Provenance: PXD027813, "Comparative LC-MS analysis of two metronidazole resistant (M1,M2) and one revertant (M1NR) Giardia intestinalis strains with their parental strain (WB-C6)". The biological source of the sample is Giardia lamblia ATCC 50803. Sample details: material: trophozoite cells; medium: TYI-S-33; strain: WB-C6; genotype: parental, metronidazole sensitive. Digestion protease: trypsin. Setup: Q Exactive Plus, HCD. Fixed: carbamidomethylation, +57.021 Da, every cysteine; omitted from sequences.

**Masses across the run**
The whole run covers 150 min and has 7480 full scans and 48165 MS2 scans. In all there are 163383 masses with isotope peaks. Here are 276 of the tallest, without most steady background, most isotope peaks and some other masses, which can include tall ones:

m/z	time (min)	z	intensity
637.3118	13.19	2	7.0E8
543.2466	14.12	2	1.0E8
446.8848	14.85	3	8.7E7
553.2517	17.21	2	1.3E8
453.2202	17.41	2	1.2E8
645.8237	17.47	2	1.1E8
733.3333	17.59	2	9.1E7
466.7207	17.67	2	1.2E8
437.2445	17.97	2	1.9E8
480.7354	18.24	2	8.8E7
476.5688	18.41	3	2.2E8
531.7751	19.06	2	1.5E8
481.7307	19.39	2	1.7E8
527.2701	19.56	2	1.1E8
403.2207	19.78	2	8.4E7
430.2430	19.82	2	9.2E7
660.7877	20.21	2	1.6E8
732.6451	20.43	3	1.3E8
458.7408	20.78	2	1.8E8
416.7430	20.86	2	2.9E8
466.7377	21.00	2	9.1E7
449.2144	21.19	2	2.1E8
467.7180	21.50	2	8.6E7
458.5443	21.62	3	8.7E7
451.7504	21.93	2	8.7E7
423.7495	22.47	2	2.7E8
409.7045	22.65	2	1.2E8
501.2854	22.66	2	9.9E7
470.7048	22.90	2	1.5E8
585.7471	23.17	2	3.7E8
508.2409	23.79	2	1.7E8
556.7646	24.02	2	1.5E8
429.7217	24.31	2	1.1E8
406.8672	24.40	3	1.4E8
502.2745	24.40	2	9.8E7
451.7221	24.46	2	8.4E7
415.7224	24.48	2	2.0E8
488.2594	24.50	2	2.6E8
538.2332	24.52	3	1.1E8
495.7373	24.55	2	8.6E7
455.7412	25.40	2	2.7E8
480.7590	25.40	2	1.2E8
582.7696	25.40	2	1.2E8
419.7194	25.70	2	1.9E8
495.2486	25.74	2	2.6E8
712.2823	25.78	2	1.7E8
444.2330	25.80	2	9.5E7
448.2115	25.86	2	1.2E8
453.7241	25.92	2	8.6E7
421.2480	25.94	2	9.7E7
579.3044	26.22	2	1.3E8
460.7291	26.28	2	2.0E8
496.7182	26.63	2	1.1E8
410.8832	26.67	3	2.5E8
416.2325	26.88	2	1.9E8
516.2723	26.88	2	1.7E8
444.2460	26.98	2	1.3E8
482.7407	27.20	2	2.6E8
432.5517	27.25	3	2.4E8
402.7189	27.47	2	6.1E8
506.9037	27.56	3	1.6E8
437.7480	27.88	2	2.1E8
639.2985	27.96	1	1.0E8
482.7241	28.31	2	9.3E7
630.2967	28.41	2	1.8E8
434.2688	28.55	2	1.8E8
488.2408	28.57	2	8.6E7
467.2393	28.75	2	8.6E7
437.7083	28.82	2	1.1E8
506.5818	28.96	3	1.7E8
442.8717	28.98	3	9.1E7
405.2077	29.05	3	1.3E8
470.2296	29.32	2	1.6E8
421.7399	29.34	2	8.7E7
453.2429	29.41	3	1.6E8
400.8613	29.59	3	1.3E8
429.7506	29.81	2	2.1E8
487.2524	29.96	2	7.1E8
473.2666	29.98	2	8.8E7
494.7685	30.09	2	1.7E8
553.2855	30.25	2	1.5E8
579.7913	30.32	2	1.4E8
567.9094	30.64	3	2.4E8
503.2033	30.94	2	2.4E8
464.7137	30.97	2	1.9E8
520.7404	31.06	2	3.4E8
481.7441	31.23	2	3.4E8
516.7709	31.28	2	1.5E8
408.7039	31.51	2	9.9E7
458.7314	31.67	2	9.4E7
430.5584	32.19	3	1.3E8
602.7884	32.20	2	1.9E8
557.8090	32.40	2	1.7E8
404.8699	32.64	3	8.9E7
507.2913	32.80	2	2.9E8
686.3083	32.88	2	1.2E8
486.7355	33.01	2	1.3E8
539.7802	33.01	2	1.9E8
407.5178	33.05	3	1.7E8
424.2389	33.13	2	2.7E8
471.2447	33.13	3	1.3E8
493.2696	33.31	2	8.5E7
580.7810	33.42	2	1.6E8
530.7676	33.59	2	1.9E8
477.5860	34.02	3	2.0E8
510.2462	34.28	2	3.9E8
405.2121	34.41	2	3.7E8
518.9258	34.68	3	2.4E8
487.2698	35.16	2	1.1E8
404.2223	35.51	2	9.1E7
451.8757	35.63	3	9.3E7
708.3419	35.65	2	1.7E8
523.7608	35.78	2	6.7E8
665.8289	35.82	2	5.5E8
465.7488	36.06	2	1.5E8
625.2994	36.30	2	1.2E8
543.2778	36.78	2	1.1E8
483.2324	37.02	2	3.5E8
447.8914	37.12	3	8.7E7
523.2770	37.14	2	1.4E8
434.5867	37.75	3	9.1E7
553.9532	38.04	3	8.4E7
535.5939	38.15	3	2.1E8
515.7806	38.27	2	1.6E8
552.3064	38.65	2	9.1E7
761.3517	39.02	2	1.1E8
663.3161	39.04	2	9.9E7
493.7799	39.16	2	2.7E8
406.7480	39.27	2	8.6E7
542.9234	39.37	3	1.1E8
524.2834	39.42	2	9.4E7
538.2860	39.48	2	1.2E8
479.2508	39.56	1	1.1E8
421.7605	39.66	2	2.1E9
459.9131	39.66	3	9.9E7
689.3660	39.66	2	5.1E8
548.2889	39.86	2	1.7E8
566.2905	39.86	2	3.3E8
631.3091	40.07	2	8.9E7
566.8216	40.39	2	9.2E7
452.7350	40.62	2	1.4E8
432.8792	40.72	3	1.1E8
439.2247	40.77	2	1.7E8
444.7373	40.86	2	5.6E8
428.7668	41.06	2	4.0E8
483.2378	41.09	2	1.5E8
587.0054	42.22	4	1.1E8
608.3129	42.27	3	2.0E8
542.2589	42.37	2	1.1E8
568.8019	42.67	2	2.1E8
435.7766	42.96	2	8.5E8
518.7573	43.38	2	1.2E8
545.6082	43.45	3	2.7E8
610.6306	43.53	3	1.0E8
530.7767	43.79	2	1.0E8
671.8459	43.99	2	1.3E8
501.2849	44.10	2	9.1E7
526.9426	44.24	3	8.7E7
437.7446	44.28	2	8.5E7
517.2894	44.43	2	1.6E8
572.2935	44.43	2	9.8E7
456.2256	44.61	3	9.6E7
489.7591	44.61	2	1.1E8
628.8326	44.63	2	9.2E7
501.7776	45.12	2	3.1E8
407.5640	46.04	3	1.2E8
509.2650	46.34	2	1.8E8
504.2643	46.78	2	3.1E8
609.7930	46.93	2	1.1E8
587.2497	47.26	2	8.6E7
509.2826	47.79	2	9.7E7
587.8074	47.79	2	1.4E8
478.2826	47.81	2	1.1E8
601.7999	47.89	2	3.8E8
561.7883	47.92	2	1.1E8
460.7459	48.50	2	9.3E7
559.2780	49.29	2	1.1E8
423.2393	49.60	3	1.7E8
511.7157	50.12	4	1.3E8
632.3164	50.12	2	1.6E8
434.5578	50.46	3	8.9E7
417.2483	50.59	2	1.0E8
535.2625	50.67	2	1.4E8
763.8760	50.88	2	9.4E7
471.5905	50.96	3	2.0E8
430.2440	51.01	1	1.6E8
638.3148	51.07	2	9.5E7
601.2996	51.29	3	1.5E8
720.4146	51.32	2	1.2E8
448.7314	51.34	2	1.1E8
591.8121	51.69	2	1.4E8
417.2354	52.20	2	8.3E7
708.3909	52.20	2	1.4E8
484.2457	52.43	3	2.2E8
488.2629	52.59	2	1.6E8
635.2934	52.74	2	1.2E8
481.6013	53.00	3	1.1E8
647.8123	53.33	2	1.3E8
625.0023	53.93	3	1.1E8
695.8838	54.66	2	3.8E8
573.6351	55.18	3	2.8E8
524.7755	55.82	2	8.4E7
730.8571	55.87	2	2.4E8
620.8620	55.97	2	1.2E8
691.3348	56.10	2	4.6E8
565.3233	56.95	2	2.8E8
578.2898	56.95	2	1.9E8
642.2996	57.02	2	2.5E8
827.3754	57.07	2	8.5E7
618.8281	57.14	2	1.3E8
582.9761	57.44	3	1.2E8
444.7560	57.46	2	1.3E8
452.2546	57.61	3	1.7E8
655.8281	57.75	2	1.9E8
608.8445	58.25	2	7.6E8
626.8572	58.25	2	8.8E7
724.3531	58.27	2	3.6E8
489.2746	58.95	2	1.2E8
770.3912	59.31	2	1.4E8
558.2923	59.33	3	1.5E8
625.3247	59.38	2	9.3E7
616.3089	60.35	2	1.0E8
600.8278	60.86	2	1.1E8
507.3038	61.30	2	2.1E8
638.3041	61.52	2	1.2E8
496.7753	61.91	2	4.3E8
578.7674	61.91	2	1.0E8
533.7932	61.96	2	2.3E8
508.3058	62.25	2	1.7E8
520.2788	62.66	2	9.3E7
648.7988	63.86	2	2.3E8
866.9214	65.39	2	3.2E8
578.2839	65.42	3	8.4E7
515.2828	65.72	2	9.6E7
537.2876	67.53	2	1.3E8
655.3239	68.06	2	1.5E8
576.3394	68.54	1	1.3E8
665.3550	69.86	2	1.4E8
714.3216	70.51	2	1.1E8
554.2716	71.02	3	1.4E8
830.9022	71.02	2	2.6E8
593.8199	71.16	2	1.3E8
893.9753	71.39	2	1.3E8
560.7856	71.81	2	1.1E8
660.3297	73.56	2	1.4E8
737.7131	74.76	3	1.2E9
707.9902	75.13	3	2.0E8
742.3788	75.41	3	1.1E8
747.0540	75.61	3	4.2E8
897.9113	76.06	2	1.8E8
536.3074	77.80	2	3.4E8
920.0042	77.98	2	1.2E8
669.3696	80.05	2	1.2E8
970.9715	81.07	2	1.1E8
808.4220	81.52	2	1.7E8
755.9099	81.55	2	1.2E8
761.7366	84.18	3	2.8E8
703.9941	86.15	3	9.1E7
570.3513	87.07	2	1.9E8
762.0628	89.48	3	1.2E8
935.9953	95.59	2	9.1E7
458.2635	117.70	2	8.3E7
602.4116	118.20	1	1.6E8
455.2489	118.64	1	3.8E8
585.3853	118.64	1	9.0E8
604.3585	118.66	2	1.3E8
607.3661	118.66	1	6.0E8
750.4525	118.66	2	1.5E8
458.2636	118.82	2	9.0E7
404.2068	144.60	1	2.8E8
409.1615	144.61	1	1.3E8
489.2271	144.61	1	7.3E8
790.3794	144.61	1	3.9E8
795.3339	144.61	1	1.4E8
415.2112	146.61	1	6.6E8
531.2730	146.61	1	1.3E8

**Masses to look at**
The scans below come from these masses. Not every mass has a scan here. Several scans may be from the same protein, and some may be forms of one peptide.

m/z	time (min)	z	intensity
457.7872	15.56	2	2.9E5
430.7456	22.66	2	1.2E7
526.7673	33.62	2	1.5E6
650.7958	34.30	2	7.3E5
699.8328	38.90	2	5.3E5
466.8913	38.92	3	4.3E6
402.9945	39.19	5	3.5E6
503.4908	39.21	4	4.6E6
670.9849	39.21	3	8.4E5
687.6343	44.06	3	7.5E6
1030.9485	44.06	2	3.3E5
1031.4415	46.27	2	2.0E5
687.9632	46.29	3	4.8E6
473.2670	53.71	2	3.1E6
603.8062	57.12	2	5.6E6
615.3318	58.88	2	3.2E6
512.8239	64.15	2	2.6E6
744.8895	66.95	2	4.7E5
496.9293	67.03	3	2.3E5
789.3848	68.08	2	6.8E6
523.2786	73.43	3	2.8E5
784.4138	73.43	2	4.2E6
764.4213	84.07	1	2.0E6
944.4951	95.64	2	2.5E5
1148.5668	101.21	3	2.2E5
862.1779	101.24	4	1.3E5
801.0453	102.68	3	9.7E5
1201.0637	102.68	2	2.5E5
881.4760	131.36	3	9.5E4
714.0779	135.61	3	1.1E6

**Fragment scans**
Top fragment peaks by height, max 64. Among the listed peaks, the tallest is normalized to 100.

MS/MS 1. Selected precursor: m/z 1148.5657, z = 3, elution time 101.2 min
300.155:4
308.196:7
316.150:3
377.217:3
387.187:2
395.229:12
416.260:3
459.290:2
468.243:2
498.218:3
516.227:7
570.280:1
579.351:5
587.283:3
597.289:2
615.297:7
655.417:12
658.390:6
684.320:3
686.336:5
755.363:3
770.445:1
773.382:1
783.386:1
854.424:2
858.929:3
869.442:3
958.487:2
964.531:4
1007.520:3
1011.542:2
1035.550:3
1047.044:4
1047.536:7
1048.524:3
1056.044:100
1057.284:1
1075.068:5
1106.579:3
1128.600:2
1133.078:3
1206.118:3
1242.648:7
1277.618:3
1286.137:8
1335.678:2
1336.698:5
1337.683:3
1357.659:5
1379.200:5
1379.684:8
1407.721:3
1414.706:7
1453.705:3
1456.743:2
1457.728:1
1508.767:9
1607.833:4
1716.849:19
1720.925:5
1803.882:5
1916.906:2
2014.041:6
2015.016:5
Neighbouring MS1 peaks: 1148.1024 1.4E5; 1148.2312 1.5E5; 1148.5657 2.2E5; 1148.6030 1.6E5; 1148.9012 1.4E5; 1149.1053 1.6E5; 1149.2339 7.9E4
Identified fragments: 459.290: y4 | 655.417: y6 +PV | 770.445: y7 +D | 964.531: y9 +GH | 1035.550: y10 +A | 1106.579: y11 +A | 1336.698: y13 +ET | 1407.721: y14 +A | 1508.767: y15 +T | 1607.833: y16 +V | 1720.925: y17 +L | 1075.068: y22 2+ | 1206.118: y24 2+ +FD | 1286.137: y25 2+ +C | 1335.678: y26 2+ +V | 1379.200: y27 2+ +S | 1414.706: y28 2+ +A | 300.155: b3 +AEV | 516.227: b5 +TD | 615.297: b6 +V | 686.336: b7 +A | 773.382: b8 +S | 377.217: y7-NH3 2+ | 1277.618: y25-NH3 2+ | 498.218: b5-H2O | 597.289: b6-H2O | 755.363: b8-H2O | 854.424: b9-H2O | 1916.906: b19-H2O | 316.150: int VTD | 387.187: int TDVA
Sequence: AEVTDVASVCFDGANSVLVTAETAAGHDPVNVVK at M+1, probability 99%

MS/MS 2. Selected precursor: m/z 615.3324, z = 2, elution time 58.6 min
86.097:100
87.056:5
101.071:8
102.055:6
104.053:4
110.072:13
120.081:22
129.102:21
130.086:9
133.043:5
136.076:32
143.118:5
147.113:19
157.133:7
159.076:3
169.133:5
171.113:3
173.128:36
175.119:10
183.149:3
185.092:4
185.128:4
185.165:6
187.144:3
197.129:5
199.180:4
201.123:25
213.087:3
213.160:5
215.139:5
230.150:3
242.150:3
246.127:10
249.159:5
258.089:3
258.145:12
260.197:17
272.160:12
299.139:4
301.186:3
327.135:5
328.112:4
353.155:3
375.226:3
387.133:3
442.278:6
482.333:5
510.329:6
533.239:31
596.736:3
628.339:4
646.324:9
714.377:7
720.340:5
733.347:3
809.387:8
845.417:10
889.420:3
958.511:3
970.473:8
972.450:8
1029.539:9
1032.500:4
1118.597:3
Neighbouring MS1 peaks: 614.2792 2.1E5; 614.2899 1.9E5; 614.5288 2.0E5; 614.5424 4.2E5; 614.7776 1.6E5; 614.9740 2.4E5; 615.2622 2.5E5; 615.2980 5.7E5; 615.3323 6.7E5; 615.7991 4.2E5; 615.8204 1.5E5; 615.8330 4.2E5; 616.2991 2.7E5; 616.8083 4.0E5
Identified fragments: 147.113: y1 +K | 301.186: y3 +GP | 714.377: y7 | 845.417: y8 +M | 958.511: y9 +I | 1029.539: y10 +A | 201.123: b2 +TV | 272.160: b3 +A | 129.102: y1-H2O | 130.086: y1-NH3 | 173.128: a2 | 86.097: imm. L/I | 101.071: imm. Q | 104.053: imm. M
Sequence: TVAIMGDIQGPK, probability 99%

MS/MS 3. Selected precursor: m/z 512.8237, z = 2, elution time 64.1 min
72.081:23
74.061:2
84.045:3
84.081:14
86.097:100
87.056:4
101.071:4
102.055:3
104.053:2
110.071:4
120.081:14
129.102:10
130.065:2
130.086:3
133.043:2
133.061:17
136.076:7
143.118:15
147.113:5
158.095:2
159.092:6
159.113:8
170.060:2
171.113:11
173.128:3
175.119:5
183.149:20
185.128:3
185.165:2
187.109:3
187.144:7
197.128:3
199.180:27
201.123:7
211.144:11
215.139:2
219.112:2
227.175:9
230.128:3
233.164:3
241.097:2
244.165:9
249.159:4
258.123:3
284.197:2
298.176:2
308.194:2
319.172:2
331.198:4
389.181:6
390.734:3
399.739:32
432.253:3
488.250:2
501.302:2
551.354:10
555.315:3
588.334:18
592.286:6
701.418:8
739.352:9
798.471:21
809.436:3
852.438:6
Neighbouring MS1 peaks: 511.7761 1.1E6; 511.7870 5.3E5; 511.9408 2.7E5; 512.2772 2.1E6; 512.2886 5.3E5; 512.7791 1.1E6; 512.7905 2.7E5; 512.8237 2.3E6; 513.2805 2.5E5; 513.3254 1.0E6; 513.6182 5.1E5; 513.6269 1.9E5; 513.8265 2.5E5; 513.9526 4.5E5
Identified fragments: 147.113: y1 +K | 244.165: y2 +P | 331.198: y3 +S | 501.302: y5 +GL | 588.334: y6 +S | 701.418: y7 +L | 798.471: y8 +P | 399.739: y8 2+ | 227.175: b2 +IL | 129.102: y1-H2O | 130.086: y1-NH3 | 390.734: y8-H2O 2+ | 199.180: a2 | 173.128: int LS-CO | 183.149: int LP-CO | 201.123: int LS | 211.144: int LP | 298.176: int PLS | 555.315: int PLSGLS | 84.081: imm. K-NH3 | 86.097: imm. L/I
Sequence: ILPLSGLSPK, probability 99%
Likely also present: AVIFCLGSR (2+), giving 171.113: b2 | 175.119: y1 | 284.197: b3 | 319.172: y3 | 432.253: y4 | 592.286: y5 | 739.352: y6 | 852.438: y7

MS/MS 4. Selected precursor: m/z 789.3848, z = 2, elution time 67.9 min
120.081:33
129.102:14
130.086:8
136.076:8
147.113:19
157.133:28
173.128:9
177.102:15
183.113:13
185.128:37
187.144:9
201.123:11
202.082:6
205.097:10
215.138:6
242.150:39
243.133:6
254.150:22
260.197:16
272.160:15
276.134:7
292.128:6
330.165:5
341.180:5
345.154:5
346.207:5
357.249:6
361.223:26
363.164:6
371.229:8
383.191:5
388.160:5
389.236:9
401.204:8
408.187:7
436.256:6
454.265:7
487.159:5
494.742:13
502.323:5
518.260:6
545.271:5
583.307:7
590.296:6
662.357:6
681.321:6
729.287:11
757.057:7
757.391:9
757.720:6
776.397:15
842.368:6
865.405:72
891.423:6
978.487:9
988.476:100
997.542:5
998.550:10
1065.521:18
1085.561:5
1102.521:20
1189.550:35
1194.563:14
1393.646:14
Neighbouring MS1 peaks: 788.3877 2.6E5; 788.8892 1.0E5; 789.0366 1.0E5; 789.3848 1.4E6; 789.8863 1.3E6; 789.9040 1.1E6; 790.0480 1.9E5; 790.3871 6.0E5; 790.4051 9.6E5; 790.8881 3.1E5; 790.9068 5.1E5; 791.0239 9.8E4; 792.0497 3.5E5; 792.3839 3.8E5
Identified fragments: 147.113: y1 +K | 260.197: y2 +L | 389.236: y3 +E | 502.323: y4 +I | 662.357: y5 +C | 776.397: y6 +N | 891.423: y7 +D | 988.476: y8 +P | 494.742: y8 2+ | 1102.521: y9 +N | 1393.646: y12 +GFS | 185.128: b2 +IA | 242.150: b3 +G | 590.296: b6 +FSN | 129.102: y1-H2O | 130.086: y1-NH3 | 371.229: y3-H2O | 157.133: a2 | 177.102: int GF-CO | 202.082: int SN | 205.097: int GF | 215.138: int IE-CO | 243.133: int IE | 276.134: int AGF | 292.128: int GFS | 363.164: int AGFS | 487.159: int PDNC | 729.287: int PDNCIE | 120.081: imm. F
Sequence: IAGFSNPDNCIELK, probability 99%
Likely also present: LSALESLPSYGDAQK (2+), giving 201.123: b2 | 272.160: b3 | 346.207: y3 | 518.260: y5 | 681.321: y6 | 865.405: y8 | 978.487: y9 | 1065.521: y10 | 1194.563: y11

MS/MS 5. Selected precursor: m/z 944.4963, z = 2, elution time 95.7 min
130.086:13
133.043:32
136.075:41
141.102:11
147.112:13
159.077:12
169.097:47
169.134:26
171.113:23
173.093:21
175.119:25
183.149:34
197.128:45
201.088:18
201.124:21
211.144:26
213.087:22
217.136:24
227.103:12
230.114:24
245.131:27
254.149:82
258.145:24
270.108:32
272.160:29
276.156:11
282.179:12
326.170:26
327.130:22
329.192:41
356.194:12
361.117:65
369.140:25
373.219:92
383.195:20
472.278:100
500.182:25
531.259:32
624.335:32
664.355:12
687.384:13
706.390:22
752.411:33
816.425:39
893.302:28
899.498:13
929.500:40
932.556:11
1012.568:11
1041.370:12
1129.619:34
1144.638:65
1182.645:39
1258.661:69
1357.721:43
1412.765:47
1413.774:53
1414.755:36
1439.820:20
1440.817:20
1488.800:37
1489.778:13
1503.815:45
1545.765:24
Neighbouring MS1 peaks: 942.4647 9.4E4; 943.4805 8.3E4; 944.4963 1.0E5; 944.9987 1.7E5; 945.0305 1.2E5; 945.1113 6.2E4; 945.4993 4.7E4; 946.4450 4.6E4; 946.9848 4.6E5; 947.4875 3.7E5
Identified fragments: 175.119: y1 +R | 373.219: y3 +PT | 687.384: y6 +NTV | 816.425: y7 +E | 929.500: y8 +I | 1129.619: y10 +SL | 1258.661: y11 +E | 1357.721: y12 +V | 171.113: b2 +VA | 272.160: b3 +T | 531.259: b5 +QM | 356.194: y3-NH3 | 254.149: b3-H2O | 383.195: b4-NH3
Sequence: VATQMVESLIENTVPTR, probability 99%

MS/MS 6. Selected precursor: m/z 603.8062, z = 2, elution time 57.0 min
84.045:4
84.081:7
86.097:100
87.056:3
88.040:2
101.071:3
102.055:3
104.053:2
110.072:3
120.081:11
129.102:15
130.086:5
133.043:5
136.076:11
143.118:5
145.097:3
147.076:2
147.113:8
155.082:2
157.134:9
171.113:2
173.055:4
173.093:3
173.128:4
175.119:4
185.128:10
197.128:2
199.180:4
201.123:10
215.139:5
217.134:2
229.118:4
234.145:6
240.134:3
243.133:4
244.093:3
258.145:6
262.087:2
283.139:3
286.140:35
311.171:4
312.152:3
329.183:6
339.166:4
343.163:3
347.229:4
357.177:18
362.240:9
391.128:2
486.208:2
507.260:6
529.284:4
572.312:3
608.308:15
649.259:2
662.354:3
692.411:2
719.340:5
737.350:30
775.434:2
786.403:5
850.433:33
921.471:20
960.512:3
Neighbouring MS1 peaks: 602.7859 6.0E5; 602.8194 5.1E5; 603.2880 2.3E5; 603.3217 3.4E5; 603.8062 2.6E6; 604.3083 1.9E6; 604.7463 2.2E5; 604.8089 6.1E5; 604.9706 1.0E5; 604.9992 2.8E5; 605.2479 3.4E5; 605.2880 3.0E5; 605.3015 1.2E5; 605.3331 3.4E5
Identified fragments: 147.113: y1 +K | 234.145: y2 +S | 347.229: y3 +L | 507.260: y4 +C | 608.308: y5 +T | 737.350: y6 +E | 850.433: y7 +I | 921.471: y8 +A | 173.055: b2 +GD | 286.140: b3 +L | 357.177: b4 +A | 129.102: y1-H2O | 130.086: y1-NH3 | 719.340: y6-H2O | 339.166: b4-H2O | 258.145: a3 | 329.183: a4 | 157.134: int LA-CO | 173.128: int LS-CO | 185.128: int LA | 201.123: int LS | 215.139: int IE-CO | 229.118: int DL | 243.133: int IE | 262.087: int TC | 391.128: int ETC | 84.045: imm. E-H2O | 84.081: imm. K-NH3 | 86.097: imm. L/I | 88.040: imm. D | 102.055: imm. E | 133.043: imm. C(cam)
Sequence: GDLAIETCLSK, probability 99%

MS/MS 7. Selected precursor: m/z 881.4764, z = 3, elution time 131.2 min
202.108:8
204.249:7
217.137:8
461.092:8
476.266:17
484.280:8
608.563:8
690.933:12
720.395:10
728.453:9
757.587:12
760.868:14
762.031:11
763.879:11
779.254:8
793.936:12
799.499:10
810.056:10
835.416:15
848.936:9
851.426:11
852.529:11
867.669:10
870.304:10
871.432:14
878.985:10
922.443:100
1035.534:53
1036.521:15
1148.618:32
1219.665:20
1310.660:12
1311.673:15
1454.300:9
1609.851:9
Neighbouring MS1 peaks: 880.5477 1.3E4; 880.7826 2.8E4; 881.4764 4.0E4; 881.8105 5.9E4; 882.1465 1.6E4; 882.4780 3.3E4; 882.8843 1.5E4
Identified fragments: 476.266: y4 | 720.395: y6 +ML | 835.416: y7 +D | 922.443: y8 +S | 1035.534: y9 +L | 1148.618: y10 +L | 1219.665: y11 +A | 852.529: b8 | 484.280: b9 2+ +D | 1310.660: b12 +IDD | 1311.673: b12 M+1
Sequence: IEKPTAVLDIDDIALLSDMLMVAR, probability 90%

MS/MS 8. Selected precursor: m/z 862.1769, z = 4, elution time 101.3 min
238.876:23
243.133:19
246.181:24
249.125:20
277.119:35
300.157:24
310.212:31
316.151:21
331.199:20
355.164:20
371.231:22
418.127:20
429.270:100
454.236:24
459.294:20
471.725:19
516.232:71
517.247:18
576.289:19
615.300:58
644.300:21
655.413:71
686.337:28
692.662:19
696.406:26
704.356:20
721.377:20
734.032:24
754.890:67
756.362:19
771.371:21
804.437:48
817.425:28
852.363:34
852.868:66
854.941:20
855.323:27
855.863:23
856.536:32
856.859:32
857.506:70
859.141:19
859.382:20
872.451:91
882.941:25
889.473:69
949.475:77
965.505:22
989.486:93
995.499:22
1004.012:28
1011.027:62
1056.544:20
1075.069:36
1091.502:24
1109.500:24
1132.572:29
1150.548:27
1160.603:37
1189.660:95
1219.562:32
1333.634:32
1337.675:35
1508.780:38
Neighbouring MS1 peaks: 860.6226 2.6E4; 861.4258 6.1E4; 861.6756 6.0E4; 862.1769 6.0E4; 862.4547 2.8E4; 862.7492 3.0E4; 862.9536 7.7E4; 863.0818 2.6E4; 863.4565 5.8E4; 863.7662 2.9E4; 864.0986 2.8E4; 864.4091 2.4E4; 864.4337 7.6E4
Identified fragments: 246.181: y2 +VK | 459.294: y4 +NV | 655.413: y6 +PV | 704.356: y14 2+ | 1508.780: y15 +T | 754.890: y15 2+ | 804.437: y16 2+ +V | 1011.027: y20 2+ | 1075.069: y22 2+ +GA | 1132.572: y23 2+ +D | 300.157: b3 +AEV | 516.232: b5 +TD | 615.300: b6 +V | 686.337: b7 +A | 872.451: b9 +SV | 316.151: int VTD
Sequence: AEVTDVASVCFDGANSVLVTAETAAGHDPVNVVK at M+3, probability 90%

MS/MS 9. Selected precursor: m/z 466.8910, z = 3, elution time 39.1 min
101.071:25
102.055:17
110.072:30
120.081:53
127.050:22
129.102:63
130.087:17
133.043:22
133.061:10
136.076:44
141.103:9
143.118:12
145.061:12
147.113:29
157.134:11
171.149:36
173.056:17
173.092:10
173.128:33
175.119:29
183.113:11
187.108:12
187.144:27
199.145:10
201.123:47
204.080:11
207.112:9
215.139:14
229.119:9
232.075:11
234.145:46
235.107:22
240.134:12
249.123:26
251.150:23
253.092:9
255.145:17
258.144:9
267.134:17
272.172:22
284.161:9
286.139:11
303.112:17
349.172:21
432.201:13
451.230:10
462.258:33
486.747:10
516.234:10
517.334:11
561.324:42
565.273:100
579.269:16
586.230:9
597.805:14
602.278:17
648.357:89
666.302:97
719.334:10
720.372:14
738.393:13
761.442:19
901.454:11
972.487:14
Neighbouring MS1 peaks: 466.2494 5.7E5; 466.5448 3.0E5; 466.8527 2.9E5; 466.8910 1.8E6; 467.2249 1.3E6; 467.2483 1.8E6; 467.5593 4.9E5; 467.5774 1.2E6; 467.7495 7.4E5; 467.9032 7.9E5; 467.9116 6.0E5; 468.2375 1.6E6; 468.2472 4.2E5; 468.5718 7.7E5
Identified fragments: 175.119: y1 +R | 272.172: y2 +P | 432.201: y3 +C | 579.269: y4 +F | 666.302: y5 +S | 251.150: b2 +LH | 451.230: b4 +AE | 565.273: b5 +N | 255.145: y2-NH3 | 719.334: y6-H2O | 102.055: imm. E | 110.072: imm. H | 120.081: imm. F | 133.043: imm. C(cam)
Sequence: LHAENPASFCPR, probability 99%

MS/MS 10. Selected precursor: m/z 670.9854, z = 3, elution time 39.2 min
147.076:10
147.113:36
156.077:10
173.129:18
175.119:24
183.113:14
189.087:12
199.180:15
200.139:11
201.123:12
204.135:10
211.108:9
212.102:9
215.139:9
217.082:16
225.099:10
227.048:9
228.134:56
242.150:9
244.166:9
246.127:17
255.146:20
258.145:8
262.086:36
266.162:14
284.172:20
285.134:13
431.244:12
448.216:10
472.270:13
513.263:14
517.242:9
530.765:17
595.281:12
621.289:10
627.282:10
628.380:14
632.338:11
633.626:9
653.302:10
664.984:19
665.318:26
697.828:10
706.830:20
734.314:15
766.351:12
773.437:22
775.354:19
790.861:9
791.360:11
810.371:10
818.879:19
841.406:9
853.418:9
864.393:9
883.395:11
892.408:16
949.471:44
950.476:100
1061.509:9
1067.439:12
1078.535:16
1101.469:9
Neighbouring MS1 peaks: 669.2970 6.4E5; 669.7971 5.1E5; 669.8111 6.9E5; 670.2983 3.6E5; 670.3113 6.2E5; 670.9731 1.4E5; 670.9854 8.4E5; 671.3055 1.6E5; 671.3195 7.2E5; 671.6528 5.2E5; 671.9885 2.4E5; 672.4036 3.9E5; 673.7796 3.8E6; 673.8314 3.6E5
Identified fragments: 147.113: y1 +K | 284.172: y2 +H | 431.244: y3 +F | 773.437: y6 +TQI | 513.263: y8 2+ +DH | 621.289: y10 2+ +TD | 706.830: y12 2+ +GN | 775.354: y13 2+ +H | 818.879: y14 2+ +S | 892.408: y15 2+ +F | 595.281: y15 3+ | 228.134: b2 +IN | 1101.469: b10 | 734.314: b13 2+ +HTQ | 790.861: b14 2+ +I | 864.393: b15 2+ +F | 266.162: y2-H2O | 697.828: y12-H2O 2+ | 766.351: y13-H2O 2+ | 810.371: y14-NH3 2+ | 883.395: y15-H2O 2+ | 211.108: b2-NH3 | 200.139: a2 | 664.984: prec-H2O 3+ | 665.318: prec-NH3 3+ | 791.360: b14 2+ M+1
Sequence: INFSHGNTDDHTQIFHK, probability 99%

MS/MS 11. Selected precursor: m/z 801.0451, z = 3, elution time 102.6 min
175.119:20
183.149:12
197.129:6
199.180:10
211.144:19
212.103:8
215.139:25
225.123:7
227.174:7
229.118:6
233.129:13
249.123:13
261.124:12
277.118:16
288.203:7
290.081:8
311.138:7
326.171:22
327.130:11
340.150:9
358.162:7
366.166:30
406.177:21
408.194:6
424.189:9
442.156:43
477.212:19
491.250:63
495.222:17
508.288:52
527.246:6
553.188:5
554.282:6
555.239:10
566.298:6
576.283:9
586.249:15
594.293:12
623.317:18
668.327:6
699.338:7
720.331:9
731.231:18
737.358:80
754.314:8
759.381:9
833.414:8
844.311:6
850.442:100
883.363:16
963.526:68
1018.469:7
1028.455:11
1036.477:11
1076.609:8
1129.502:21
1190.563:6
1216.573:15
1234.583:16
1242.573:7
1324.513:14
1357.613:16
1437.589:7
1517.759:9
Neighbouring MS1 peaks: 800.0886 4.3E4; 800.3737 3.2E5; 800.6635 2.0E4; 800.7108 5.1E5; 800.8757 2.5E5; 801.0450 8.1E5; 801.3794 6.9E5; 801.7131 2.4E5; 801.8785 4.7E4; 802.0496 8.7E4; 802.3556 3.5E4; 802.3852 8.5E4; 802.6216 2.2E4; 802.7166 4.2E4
Identified fragments: 175.119: y1 +R | 288.203: y2 +I | 508.288: y4 +GY | 623.317: y5 +D | 737.358: y6 +N | 850.442: y7 +L | 963.526: y8 +I | 1076.609: y9 +I | 1517.759: y13 | 759.381: y13 2+ | 277.118: b2 +EF | 424.189: b3 +F | 495.222: b4 +A | 594.293: b5 +V | 754.314: b6 +C | 883.363: b7 +E | 1324.513: b11 | 1437.589: b12 +I | 720.331: y6-NH3 | 833.414: y7-NH3 | 406.177: b3-H2O | 477.212: b4-H2O | 576.283: b5-H2O | 249.123: a2 | 566.298: a5 | 199.180: int II-CO | 212.103: int PN | 227.174: int II | 229.118: int DI | 290.081: int CE | 327.130: int PND | 442.156: int PNDD | 555.239: int PNDDI | 668.327: int PNDDII
Sequence: EFFAVCEPNDDIILNDGYIR at M+1, probability 99%

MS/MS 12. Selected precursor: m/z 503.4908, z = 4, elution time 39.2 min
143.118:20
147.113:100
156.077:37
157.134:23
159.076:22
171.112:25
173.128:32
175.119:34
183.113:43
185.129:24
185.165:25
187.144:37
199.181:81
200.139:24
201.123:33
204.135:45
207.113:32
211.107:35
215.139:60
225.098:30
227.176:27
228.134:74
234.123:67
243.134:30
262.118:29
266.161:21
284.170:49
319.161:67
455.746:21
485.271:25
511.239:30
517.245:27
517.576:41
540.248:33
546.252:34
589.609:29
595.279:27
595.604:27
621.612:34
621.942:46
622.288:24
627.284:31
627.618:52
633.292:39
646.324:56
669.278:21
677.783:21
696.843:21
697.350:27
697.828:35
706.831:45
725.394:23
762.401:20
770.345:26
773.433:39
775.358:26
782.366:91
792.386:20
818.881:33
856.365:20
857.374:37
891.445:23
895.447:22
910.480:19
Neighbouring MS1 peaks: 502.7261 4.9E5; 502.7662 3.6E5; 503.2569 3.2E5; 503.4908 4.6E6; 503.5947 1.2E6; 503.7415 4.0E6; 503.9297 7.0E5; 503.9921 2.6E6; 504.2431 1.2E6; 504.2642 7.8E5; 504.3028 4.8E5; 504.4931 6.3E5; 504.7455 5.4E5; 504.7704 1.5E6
Same neutral mass as scan 10, in a different charge state and at about the same time. Shared peaks include that scan's b2, y1, y2, y6, y12 2+, y13 2+, y14 2+ and y15 3+.
Identified fragments: 147.113: y1 +K | 284.170: y2 +H | 773.433: y6 | 910.480: y7 +H | 455.746: y7 2+ | 706.831: y12 2+ | 775.358: y13 2+ +H | 517.245: y13 3+ | 818.881: y14 2+ +S | 546.252: y14 3+ | 595.279: y15 3+ +F | 633.292: y16 3+ +N | 228.134: b2 +IN | 770.345: b7 | 622.288: b16 3+ | 266.161: y2-H2O | 697.828: y12-H2O 2+ | 211.107: b2-NH3 | 200.139: a2 | 517.576: y13 3+ M+1
Sequence: INFSHGNTDDHTQIFHK, probability 99%

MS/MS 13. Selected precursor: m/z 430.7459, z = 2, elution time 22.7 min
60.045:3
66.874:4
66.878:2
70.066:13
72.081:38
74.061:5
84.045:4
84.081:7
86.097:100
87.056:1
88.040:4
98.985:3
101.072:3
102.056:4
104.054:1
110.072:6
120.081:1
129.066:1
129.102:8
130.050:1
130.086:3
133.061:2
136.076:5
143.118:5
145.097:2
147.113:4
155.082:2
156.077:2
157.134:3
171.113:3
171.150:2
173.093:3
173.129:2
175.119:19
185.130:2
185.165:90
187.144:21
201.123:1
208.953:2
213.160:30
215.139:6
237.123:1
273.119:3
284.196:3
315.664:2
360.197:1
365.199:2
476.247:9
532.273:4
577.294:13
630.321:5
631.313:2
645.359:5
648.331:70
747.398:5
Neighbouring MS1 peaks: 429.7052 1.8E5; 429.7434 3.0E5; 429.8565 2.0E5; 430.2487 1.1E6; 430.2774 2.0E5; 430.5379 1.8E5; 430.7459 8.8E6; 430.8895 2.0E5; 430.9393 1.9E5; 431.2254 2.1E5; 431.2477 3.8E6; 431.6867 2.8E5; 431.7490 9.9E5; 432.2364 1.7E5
Identified fragments: 175.119: y1 +R | 476.247: y4 +SVD | 577.294: y5 +T | 648.331: y6 +A | 747.398: y7 +V | 213.160: b2 +LV | 284.196: b3 +A | 273.119: y2-NH3 | 630.321: y6-H2O | 315.664: y6-H2O 2+ | 365.199: y7-H2O 2+ | 185.165: a2 | 143.118: int VA-CO | 145.097: int AT-CO | 155.082: int AT-H2O | 171.113: int VA | 173.093: int AT | 60.045: imm. S | 72.081: imm. V | 74.061: imm. T | 86.097: imm. L/I | 88.040: imm. D
Sequence: LVATSVDR, probability 85%

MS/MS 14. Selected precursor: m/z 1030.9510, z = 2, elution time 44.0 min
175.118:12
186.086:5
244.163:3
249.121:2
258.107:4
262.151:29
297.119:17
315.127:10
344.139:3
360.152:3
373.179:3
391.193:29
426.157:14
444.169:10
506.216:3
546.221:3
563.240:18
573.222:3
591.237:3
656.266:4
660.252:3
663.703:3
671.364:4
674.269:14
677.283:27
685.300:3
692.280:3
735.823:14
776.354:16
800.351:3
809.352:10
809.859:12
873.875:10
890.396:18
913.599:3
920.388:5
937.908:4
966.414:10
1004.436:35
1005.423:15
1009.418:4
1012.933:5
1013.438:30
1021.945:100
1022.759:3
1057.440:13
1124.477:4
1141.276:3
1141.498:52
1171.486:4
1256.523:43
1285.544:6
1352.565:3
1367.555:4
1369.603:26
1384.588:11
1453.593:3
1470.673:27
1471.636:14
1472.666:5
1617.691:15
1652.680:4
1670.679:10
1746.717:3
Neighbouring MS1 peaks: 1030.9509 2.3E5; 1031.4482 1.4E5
Identified fragments: 175.118: y1 +R | 262.151: y2 +S | 391.193: y3 +E | 506.216: y4 +D | 563.240: y5 +G | 677.283: y6 +N | 776.354: y7 +V | 890.396: y8 +N | 1004.436: y9 +N | 1141.498: y10 +H | 1256.523: y11 +D | 1369.603: y12 +L | 685.300: y12 2+ | 1470.673: y13 +T | 735.823: y13 2+ | 1617.691: y14 +F | 809.352: y14 2+ | 873.875: y15 2+ +E | 937.908: y16 2+ +Q | 966.414: y17 2+ +G | 315.127: b3 +EGQ | 444.169: b4 +E | 591.237: b5 +F | 692.280: b6 +T | 920.388: b8 +LD | 1057.440: b9 +H | 1171.486: b10 +N | 1285.544: b11 +N | 1384.588: b12 +V | 1670.679: b15 +NGD | 373.179: y3-H2O | 546.221: y5-NH3 | 660.252: y6-NH3 | 1124.477: y10-NH3 | 1352.565: y12-NH3 | 1453.593: y13-NH3 | 800.351: y14-H2O 2+ | 297.119: b3-H2O | 426.157: b4-H2O | 573.222: b5-H2O | 674.269: b6-H2O | 1367.555: b12-NH3 | 1652.680: b15-H2O | 1021.945: prec-H2O 2+ | 186.086: int GQ | 249.121: int FT | 258.107: int QE | 809.859: y14 2+ M+1
Sequence: EGQEFTLDHNNVNGDESR, probability 99%

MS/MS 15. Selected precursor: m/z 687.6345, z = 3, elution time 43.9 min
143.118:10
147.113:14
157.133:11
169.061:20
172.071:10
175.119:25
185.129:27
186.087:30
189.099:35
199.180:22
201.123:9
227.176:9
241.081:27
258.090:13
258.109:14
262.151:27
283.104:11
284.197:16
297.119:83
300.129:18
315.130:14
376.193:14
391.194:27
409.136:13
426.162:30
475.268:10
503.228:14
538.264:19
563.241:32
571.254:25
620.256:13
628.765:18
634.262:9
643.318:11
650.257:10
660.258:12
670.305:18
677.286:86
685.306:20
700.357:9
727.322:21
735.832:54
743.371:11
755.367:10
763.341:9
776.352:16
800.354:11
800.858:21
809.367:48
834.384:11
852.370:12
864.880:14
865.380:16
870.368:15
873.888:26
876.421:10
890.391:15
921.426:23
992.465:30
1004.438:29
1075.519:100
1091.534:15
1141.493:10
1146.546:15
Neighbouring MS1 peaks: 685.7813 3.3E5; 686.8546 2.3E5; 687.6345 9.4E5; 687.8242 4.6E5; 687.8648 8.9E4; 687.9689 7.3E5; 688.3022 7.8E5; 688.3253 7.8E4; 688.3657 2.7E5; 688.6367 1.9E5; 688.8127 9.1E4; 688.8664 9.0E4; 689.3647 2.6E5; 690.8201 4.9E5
The same neutral mass as scan 14, in a different charge state and at about the same time. The peaks in common include scan 14's y7, y8, y9, y10, y12 2+, y13 2+, y14 2+ and y15 2+.
Identified fragments: 175.119: y1 +R | 262.151: y2 +S | 391.194: y3 +E | 563.241: y5 +GD | 677.286: y6 +N | 776.352: y7 +V | 890.391: y8 +N | 1004.438: y9 +N | 1141.493: y10 +H | 571.254: y10 2+ | 628.765: y11 2+ +D | 685.306: y12 2+ +L | 735.832: y13 2+ +T | 809.367: y14 2+ +F | 873.888: y15 2+ +E | 315.130: b3 +EGQ | 660.258: y6-NH3 | 620.256: y11-NH3 2+ | 727.322: y13-NH3 2+ | 800.354: y14-H2O 2+ | 800.858: y14-NH3 2+ | 864.880: y15-H2O 2+ | 865.380: y15-NH3 2+ | 169.061: b2-H2O | 297.119: b3-H2O | 426.162: b4-H2O | 172.071: int NG | 186.087: int GQ | 258.109: int QE
Sequence: EGQEFTLDHNNVNGDESR, probability 99%
Likely also present: IAVVASTVTNDER (2+), giving 185.129: b2 | 284.197: b3 | 921.426: y8 | 992.465: y9 | 1091.534: y10

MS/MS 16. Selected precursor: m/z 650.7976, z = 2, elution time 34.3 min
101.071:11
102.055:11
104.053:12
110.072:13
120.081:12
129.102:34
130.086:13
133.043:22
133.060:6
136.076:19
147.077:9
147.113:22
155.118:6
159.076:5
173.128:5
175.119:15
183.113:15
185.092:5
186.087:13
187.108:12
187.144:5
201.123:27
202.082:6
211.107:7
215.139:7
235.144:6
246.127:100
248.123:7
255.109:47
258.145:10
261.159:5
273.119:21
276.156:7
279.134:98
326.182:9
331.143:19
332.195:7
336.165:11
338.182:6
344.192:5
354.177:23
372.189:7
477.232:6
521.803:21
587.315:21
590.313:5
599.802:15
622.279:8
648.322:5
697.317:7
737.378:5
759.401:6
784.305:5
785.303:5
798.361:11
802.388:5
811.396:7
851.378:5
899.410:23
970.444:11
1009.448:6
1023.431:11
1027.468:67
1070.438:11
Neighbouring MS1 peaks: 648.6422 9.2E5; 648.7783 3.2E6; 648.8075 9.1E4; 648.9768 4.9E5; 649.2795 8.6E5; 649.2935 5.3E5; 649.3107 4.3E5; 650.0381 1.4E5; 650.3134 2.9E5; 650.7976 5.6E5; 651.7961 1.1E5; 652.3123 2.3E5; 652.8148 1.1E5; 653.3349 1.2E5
Identified fragments: 175.119: y1 +R | 338.182: y2 +Y | 697.317: y5 +TEE | 798.361: y6 +T | 899.410: y7 +T | 970.444: y8 +A | 1027.468: y9 +G | 331.143: b3 +CIG | 1009.448: y9-H2O | 133.043: a1 | 246.127: a2 | 102.055: imm. E | 136.076: imm. Y
Sequence: CIGATTTEEYR, probability 99%

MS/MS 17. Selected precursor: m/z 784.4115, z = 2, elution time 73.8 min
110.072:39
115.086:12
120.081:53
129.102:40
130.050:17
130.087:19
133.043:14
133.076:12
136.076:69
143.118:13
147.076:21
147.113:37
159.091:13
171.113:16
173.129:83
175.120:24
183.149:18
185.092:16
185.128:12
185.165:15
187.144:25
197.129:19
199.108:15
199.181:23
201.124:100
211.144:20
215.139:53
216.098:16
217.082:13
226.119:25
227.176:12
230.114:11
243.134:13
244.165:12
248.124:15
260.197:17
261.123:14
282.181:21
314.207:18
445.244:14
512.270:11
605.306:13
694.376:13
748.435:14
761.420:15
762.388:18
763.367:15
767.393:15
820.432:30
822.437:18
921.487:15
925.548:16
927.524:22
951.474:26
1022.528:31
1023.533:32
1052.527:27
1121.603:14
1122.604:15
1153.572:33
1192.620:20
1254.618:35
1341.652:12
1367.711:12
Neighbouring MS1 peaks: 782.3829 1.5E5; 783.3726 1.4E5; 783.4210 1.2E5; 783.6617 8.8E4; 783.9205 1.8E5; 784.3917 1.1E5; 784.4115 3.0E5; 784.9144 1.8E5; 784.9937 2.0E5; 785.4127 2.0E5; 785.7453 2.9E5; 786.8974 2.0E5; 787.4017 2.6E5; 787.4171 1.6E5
Identified fragments: 147.113: y1 +K | 260.197: y2 +I | 694.376: y6 | 822.437: y7 +Q | 951.474: y8 +E | 1052.527: y9 +T | 1153.572: y10 +T | 1254.618: y11 +T | 1367.711: y12 +L | 201.124: b2 +SI | 314.207: b3 +L | 129.102: y1-H2O | 130.087: y1-NH3 | 173.129: a2 | 120.081: imm. F
Sequence: SILTTTEQSEAFIK, probability 99%

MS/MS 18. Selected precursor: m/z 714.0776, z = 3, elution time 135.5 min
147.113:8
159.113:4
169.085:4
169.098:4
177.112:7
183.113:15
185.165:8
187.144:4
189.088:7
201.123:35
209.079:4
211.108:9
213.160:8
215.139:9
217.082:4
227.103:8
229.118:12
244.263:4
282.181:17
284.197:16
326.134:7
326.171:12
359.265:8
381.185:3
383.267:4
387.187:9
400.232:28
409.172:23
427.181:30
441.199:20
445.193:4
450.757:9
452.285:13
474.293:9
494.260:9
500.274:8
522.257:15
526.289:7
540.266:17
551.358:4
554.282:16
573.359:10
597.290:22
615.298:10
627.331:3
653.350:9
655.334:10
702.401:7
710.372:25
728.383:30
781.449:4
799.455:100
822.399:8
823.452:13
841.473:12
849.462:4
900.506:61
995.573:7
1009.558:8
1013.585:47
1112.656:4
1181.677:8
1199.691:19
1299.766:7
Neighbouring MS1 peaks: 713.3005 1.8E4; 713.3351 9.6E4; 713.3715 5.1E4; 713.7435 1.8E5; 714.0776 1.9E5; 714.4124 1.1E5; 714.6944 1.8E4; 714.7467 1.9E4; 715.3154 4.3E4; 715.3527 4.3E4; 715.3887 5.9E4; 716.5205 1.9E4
Identified fragments: 147.113: y1 +K | 359.265: y3 +LV | 474.293: y4 +D | 573.359: y5 +V | 702.401: y6 +E | 799.455: y7 +P | 400.232: y7 2+ | 900.506: y8 +T | 450.757: y8 2+ | 1013.585: y9 +L | 1112.656: y10 +V | 1199.691: y11 +S | 229.118: b2 +EV | 445.193: b4 +DT | 615.298: b6 +IG | 728.383: b7 +I | 841.473: b8 +I | 781.449: y7-H2O | 995.573: y9-H2O | 1181.677: y11-H2O | 211.108: b2-H2O | 326.134: b3-H2O | 427.181: b4-H2O | 540.266: b5-H2O | 597.290: b6-H2O | 710.372: b7-H2O | 823.452: b8-H2O | 1009.558: b10-H2O | 201.123: a2 | 185.165: int IV-CO | 187.144: int TI-CO | 189.088: int DT-CO | 213.160: int IV | 215.139: int TI | 217.082: int DT | 227.103: int PE | 284.197: int IGI | 326.171: int PEV | 383.267: int GIIV | 387.187: int DTIG | 441.199: int PEVD | 554.282: int PEVDL | 653.350: int PEVDLV
Sequence: EVDTIGIIVSVLTPEVDLVK at M+1, probability 90%

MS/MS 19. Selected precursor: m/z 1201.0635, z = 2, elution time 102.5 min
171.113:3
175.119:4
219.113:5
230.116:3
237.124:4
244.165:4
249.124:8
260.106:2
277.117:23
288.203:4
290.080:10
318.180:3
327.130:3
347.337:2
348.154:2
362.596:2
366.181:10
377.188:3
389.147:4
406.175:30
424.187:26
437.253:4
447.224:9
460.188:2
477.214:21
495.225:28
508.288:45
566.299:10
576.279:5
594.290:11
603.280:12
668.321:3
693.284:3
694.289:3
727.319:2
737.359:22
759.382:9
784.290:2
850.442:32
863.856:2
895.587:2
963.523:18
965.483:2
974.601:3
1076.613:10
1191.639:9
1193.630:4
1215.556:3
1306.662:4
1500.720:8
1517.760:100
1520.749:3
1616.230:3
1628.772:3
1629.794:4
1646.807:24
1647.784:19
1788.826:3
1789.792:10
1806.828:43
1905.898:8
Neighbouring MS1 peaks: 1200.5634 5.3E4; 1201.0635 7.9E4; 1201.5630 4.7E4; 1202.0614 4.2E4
Identified fragments: 175.119: y1 +R | 288.203: y2 +I | 508.288: y4 +GY | 737.359: y6 +ND | 850.442: y7 +L | 963.523: y8 +I | 1076.613: y9 +I | 1191.639: y10 +D | 1306.662: y11 +D | 1517.760: y13 +PN | 759.382: y13 2+ | 1646.807: y14 +E | 1806.828: y15 +C | 1905.898: y16 +V | 277.117: b2 +EF | 424.187: b3 +F | 495.225: b4 +A | 594.290: b5 +V | 1500.720: y13-NH3 | 1629.794: y14-NH3 | 1788.826: y15-H2O | 1789.792: y15-NH3 | 406.175: b3-H2O | 477.214: b4-H2O | 576.279: b5-H2O | 249.124: a2 | 566.299: a5 | 171.113: int AV | 219.113: int FA | 260.106: int VC | 290.080: int CE | 318.180: int FAV | 327.130: int PND | 366.181: int FFA | 389.147: int VCE | 460.188: int AVCE | 668.321: int PNDDII
Sequence: EFFAVCEPNDDIILNDGYIR at M+1, probability 99%

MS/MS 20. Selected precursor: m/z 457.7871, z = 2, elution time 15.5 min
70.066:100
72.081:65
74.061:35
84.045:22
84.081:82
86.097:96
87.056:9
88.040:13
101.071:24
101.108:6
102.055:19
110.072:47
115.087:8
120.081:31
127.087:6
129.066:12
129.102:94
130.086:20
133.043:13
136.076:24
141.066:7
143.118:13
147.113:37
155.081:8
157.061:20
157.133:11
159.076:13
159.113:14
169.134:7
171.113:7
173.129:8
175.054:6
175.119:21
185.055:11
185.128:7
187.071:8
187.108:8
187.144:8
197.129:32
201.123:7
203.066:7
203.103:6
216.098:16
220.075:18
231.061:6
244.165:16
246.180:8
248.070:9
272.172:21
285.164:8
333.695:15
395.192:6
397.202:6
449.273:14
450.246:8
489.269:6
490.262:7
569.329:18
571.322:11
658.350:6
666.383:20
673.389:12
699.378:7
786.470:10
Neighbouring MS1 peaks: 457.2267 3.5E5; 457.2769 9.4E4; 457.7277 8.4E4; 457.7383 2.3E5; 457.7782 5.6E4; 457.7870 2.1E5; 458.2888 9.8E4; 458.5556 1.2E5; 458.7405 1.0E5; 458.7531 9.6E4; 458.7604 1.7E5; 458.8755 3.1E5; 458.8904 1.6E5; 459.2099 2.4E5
Identified fragments: 147.113: y1 +K | 673.389: y6 | 786.470: y7 +L | 129.102: y1-H2O | 130.086: y1-NH3 | 101.108: a1 | 449.273: prec-NH3 2+ | 72.081: imm. V | 84.045: imm. E-H2O | 84.081: imm. K-NH3 | 86.097: imm. L/I | 101.071: imm. Q | 102.055: imm. E
Sequence: KLVEQGLK, probability 45% or KLVEQGIK, probability 45%
Leucine and isoleucine cannot be told apart here.

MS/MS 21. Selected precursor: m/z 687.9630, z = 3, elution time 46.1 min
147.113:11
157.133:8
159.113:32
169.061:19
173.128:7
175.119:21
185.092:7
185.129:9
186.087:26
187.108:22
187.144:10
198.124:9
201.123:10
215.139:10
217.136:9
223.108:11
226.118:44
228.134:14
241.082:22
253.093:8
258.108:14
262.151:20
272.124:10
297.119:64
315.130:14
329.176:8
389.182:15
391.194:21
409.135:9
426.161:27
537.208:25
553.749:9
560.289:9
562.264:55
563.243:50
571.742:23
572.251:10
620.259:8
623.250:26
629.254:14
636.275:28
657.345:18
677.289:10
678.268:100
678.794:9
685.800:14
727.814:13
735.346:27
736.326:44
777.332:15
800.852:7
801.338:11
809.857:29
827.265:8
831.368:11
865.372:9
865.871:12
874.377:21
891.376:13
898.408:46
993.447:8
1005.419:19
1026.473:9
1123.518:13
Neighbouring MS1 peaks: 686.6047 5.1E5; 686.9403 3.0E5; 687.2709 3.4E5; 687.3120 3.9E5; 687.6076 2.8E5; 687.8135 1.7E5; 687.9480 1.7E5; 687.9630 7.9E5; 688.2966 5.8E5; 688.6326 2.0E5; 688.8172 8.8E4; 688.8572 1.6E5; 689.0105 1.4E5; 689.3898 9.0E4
Compared with scan 14, this peptide measures about 0.98 Da heavier. Recurring here: scan 14's b3, y1, y2, y3 and y5. Shifted by that mass, divided by the ion's charge: scan 14's y6 to 678.268, y7 to 777.332, y8 to 891.376, y9 to 1005.419, y12 2+ to 685.800.
Identified fragments: 175.119: y1 +R | 262.151: y2 +S | 391.194: y3 +E | 563.243: y5 +GD | 678.268: y6 +N(deam) | 777.332: y7 +V | 891.376: y8 +N | 1005.419: y9 +N | 571.742: y10 2+ +H | 629.254: y11 2+ +D | 685.800: y12 2+ +L | 736.326: y13 2+ +T | 809.857: y14 2+ +F | 874.377: y15 2+ +E | 315.130: b3 +EGQ | 620.259: y11-H2O 2+ | 677.289: y12-NH3 2+ | 727.814: y13-NH3 2+ | 800.852: y14-H2O 2+ | 801.338: y14-NH3 2+ | 865.372: y15-H2O 2+ | 865.871: y15-NH3 2+ | 169.061: b2-H2O | 297.119: b3-H2O | 426.161: b4-H2O | 186.087: int GQ | 187.144: int TL-CO | 215.139: int TL | 253.093: int DH | 258.108: int QE | 272.124: int VN(deam)G
Sequence: EGQEFTLDHNNVN(deam)GDESR, probability 99%

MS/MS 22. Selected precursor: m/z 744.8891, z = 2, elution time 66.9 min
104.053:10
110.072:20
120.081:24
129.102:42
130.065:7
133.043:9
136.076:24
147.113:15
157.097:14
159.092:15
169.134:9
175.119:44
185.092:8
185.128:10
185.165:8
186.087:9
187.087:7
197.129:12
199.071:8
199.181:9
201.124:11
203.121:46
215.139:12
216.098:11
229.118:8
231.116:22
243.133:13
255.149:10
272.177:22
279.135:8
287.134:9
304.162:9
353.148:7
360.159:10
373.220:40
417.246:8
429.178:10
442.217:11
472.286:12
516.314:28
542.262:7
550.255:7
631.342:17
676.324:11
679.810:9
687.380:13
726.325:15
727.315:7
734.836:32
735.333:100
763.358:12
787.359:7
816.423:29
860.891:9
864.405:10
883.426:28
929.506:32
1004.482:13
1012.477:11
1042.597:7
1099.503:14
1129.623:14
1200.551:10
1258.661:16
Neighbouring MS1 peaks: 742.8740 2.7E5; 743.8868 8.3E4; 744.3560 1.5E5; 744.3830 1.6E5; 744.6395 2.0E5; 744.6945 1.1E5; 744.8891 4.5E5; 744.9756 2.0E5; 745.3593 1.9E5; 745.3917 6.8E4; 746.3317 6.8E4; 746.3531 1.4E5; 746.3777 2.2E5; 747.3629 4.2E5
Against scan 5, the neutral mass is about 399.21 Da lighter. Recurring here: that scan's y1, y3, y6, y7, y8, y10 and y11.
Identified fragments: 175.119: y1 +R | 373.220: y3 +PT | 472.286: y4 +V | 687.380: y6 +NT | 816.423: y7 +E | 929.506: y8 +I | 1042.597: y9 +L | 1129.623: y10 +S | 1258.661: y11 +E | 231.116: b2 +MV | 360.159: b3 +E | 429.178: b4-H2O | 542.262: b5-H2O | 203.121: a2 | 104.053: imm. M
Sequence: MVESLIENTVPTR, probability 99%

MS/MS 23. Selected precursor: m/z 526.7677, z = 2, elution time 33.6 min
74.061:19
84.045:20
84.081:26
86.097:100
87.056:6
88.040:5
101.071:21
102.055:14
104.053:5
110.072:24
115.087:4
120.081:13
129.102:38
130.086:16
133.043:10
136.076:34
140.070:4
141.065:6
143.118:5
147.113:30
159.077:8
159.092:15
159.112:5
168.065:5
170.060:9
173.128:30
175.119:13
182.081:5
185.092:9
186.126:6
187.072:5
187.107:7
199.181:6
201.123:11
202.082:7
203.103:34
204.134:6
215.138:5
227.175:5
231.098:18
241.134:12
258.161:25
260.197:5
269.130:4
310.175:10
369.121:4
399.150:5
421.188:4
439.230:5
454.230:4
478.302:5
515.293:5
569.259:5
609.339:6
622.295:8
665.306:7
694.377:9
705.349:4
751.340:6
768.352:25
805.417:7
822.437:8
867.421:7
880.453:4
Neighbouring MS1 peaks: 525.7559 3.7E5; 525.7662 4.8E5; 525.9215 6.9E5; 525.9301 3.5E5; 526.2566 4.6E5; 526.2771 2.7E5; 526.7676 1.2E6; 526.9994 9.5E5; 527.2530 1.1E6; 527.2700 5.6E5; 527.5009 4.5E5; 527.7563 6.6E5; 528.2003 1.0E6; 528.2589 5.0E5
Compared with scan 17, the neutral mass is about 515.29 Da lighter. Shared peaks include that scan's y1, y2, y6 and y7.
Identified fragments: 147.113: y1 +K | 260.197: y2 +I | 478.302: y4 +AF | 694.377: y6 +SE | 822.437: y7 +Q | 231.098: b2 +TE | 129.102: y1-H2O | 130.086: y1-NH3 | 805.417: y7-NH3 | 74.061: a1 | 203.103: a2 | 84.045: imm. E-H2O | 84.081: imm. K-NH3 | 86.097: imm. L/I | 101.071: imm. Q | 102.055: imm. E | 120.081: imm. F
Sequence: TEQSEAFIK, probability 99%

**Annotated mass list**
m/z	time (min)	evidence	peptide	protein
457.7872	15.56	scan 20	KLVEQGLK (I or L uncertain)	Pyruvate kinase (A8B498)
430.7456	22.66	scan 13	LVATSVDR	Pyruvate kinase (A8B498)
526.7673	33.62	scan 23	TEQSEAFIK	Pyruvate kinase (A8B498)
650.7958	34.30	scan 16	CIGATTTEEYR	ClpB protein (A8B6K3)
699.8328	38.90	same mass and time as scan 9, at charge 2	LHAENPASFCPR	Pyruvate kinase (A8B498)
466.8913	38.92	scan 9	LHAENPASFCPR	Pyruvate kinase (A8B498)
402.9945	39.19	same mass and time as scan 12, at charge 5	INFSHGNTDDHTQIFHK	Pyruvate kinase (A8B498)
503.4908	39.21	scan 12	INFSHGNTDDHTQIFHK	Pyruvate kinase (A8B498)
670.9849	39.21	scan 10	INFSHGNTDDHTQIFHK	Pyruvate kinase (A8B498)
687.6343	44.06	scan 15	EGQEFTLDHNNVNGDESR	Pyruvate kinase (A8B498)
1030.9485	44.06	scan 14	EGQEFTLDHNNVNGDESR	Pyruvate kinase (A8B498)
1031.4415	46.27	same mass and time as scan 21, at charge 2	EGQEFTLDHNNVN(deam)GDESR	Pyruvate kinase (A8B498)
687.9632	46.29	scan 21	EGQEFTLDHNNVN(deam)GDESR	Pyruvate kinase (A8B498)
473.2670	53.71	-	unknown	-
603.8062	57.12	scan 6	GDLAIETCLSK	Pyruvate kinase (A8B498)
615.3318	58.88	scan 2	TVAIMGDIQGPK	Pyruvate kinase (A8B498)
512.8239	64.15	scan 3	ILPLSGLSPK	Pyruvate kinase (A8B498)
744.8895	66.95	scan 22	MVESLIENTVPTR	Pyruvate kinase (A8B498)
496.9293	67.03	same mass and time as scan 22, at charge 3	MVESLIENTVPTR	Pyruvate kinase (A8B498)
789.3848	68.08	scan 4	IAGFSNPDNCIELK	Pyruvate kinase (A8B498)
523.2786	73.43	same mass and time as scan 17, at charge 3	SILTTTEQSEAFIK	Pyruvate kinase (A8B498)
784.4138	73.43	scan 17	SILTTTEQSEAFIK	Pyruvate kinase (A8B498)
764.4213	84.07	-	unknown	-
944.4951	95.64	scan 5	VATQMVESLIENTVPTR	Pyruvate kinase (A8B498)
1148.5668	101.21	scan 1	AEVTDVASVCFDGANSVLVTAETAAGHDPVNVVK at M+1	Pyruvate kinase (A8B498)
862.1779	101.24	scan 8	AEVTDVASVCFDGANSVLVTAETAAGHDPVNVVK at M+3	Pyruvate kinase (A8B498)
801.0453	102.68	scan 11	EFFAVCEPNDDIILNDGYIR at M+1	Pyruvate kinase (A8B498)
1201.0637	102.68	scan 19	EFFAVCEPNDDIILNDGYIR at M+1	Pyruvate kinase (A8B498)
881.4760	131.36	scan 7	IEKPTAVLDIDDIALLSDMLMVAR	Pyruvate kinase (A8B498)
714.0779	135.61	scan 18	EVDTIGIIVSVLTPEVDLVK at M+1	FYVE zinc finger domain-containing protein (A8BDZ8)

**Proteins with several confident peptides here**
- Scans 1, 2, 3, 4, 5, 6, 7, 8, 9, 10, 11, 12, 13, 14, 15, 17, 19, 20, 21, 22 and 23: 16 peptides of Pyruvate kinase (GL50803_0017143, A8B498). These scans cover residues 21-28, 69-85, 96-107, 110-141, 148-175, 202-211, 248-259, 264-298, 319-369 and 373-386 of its 553 residues.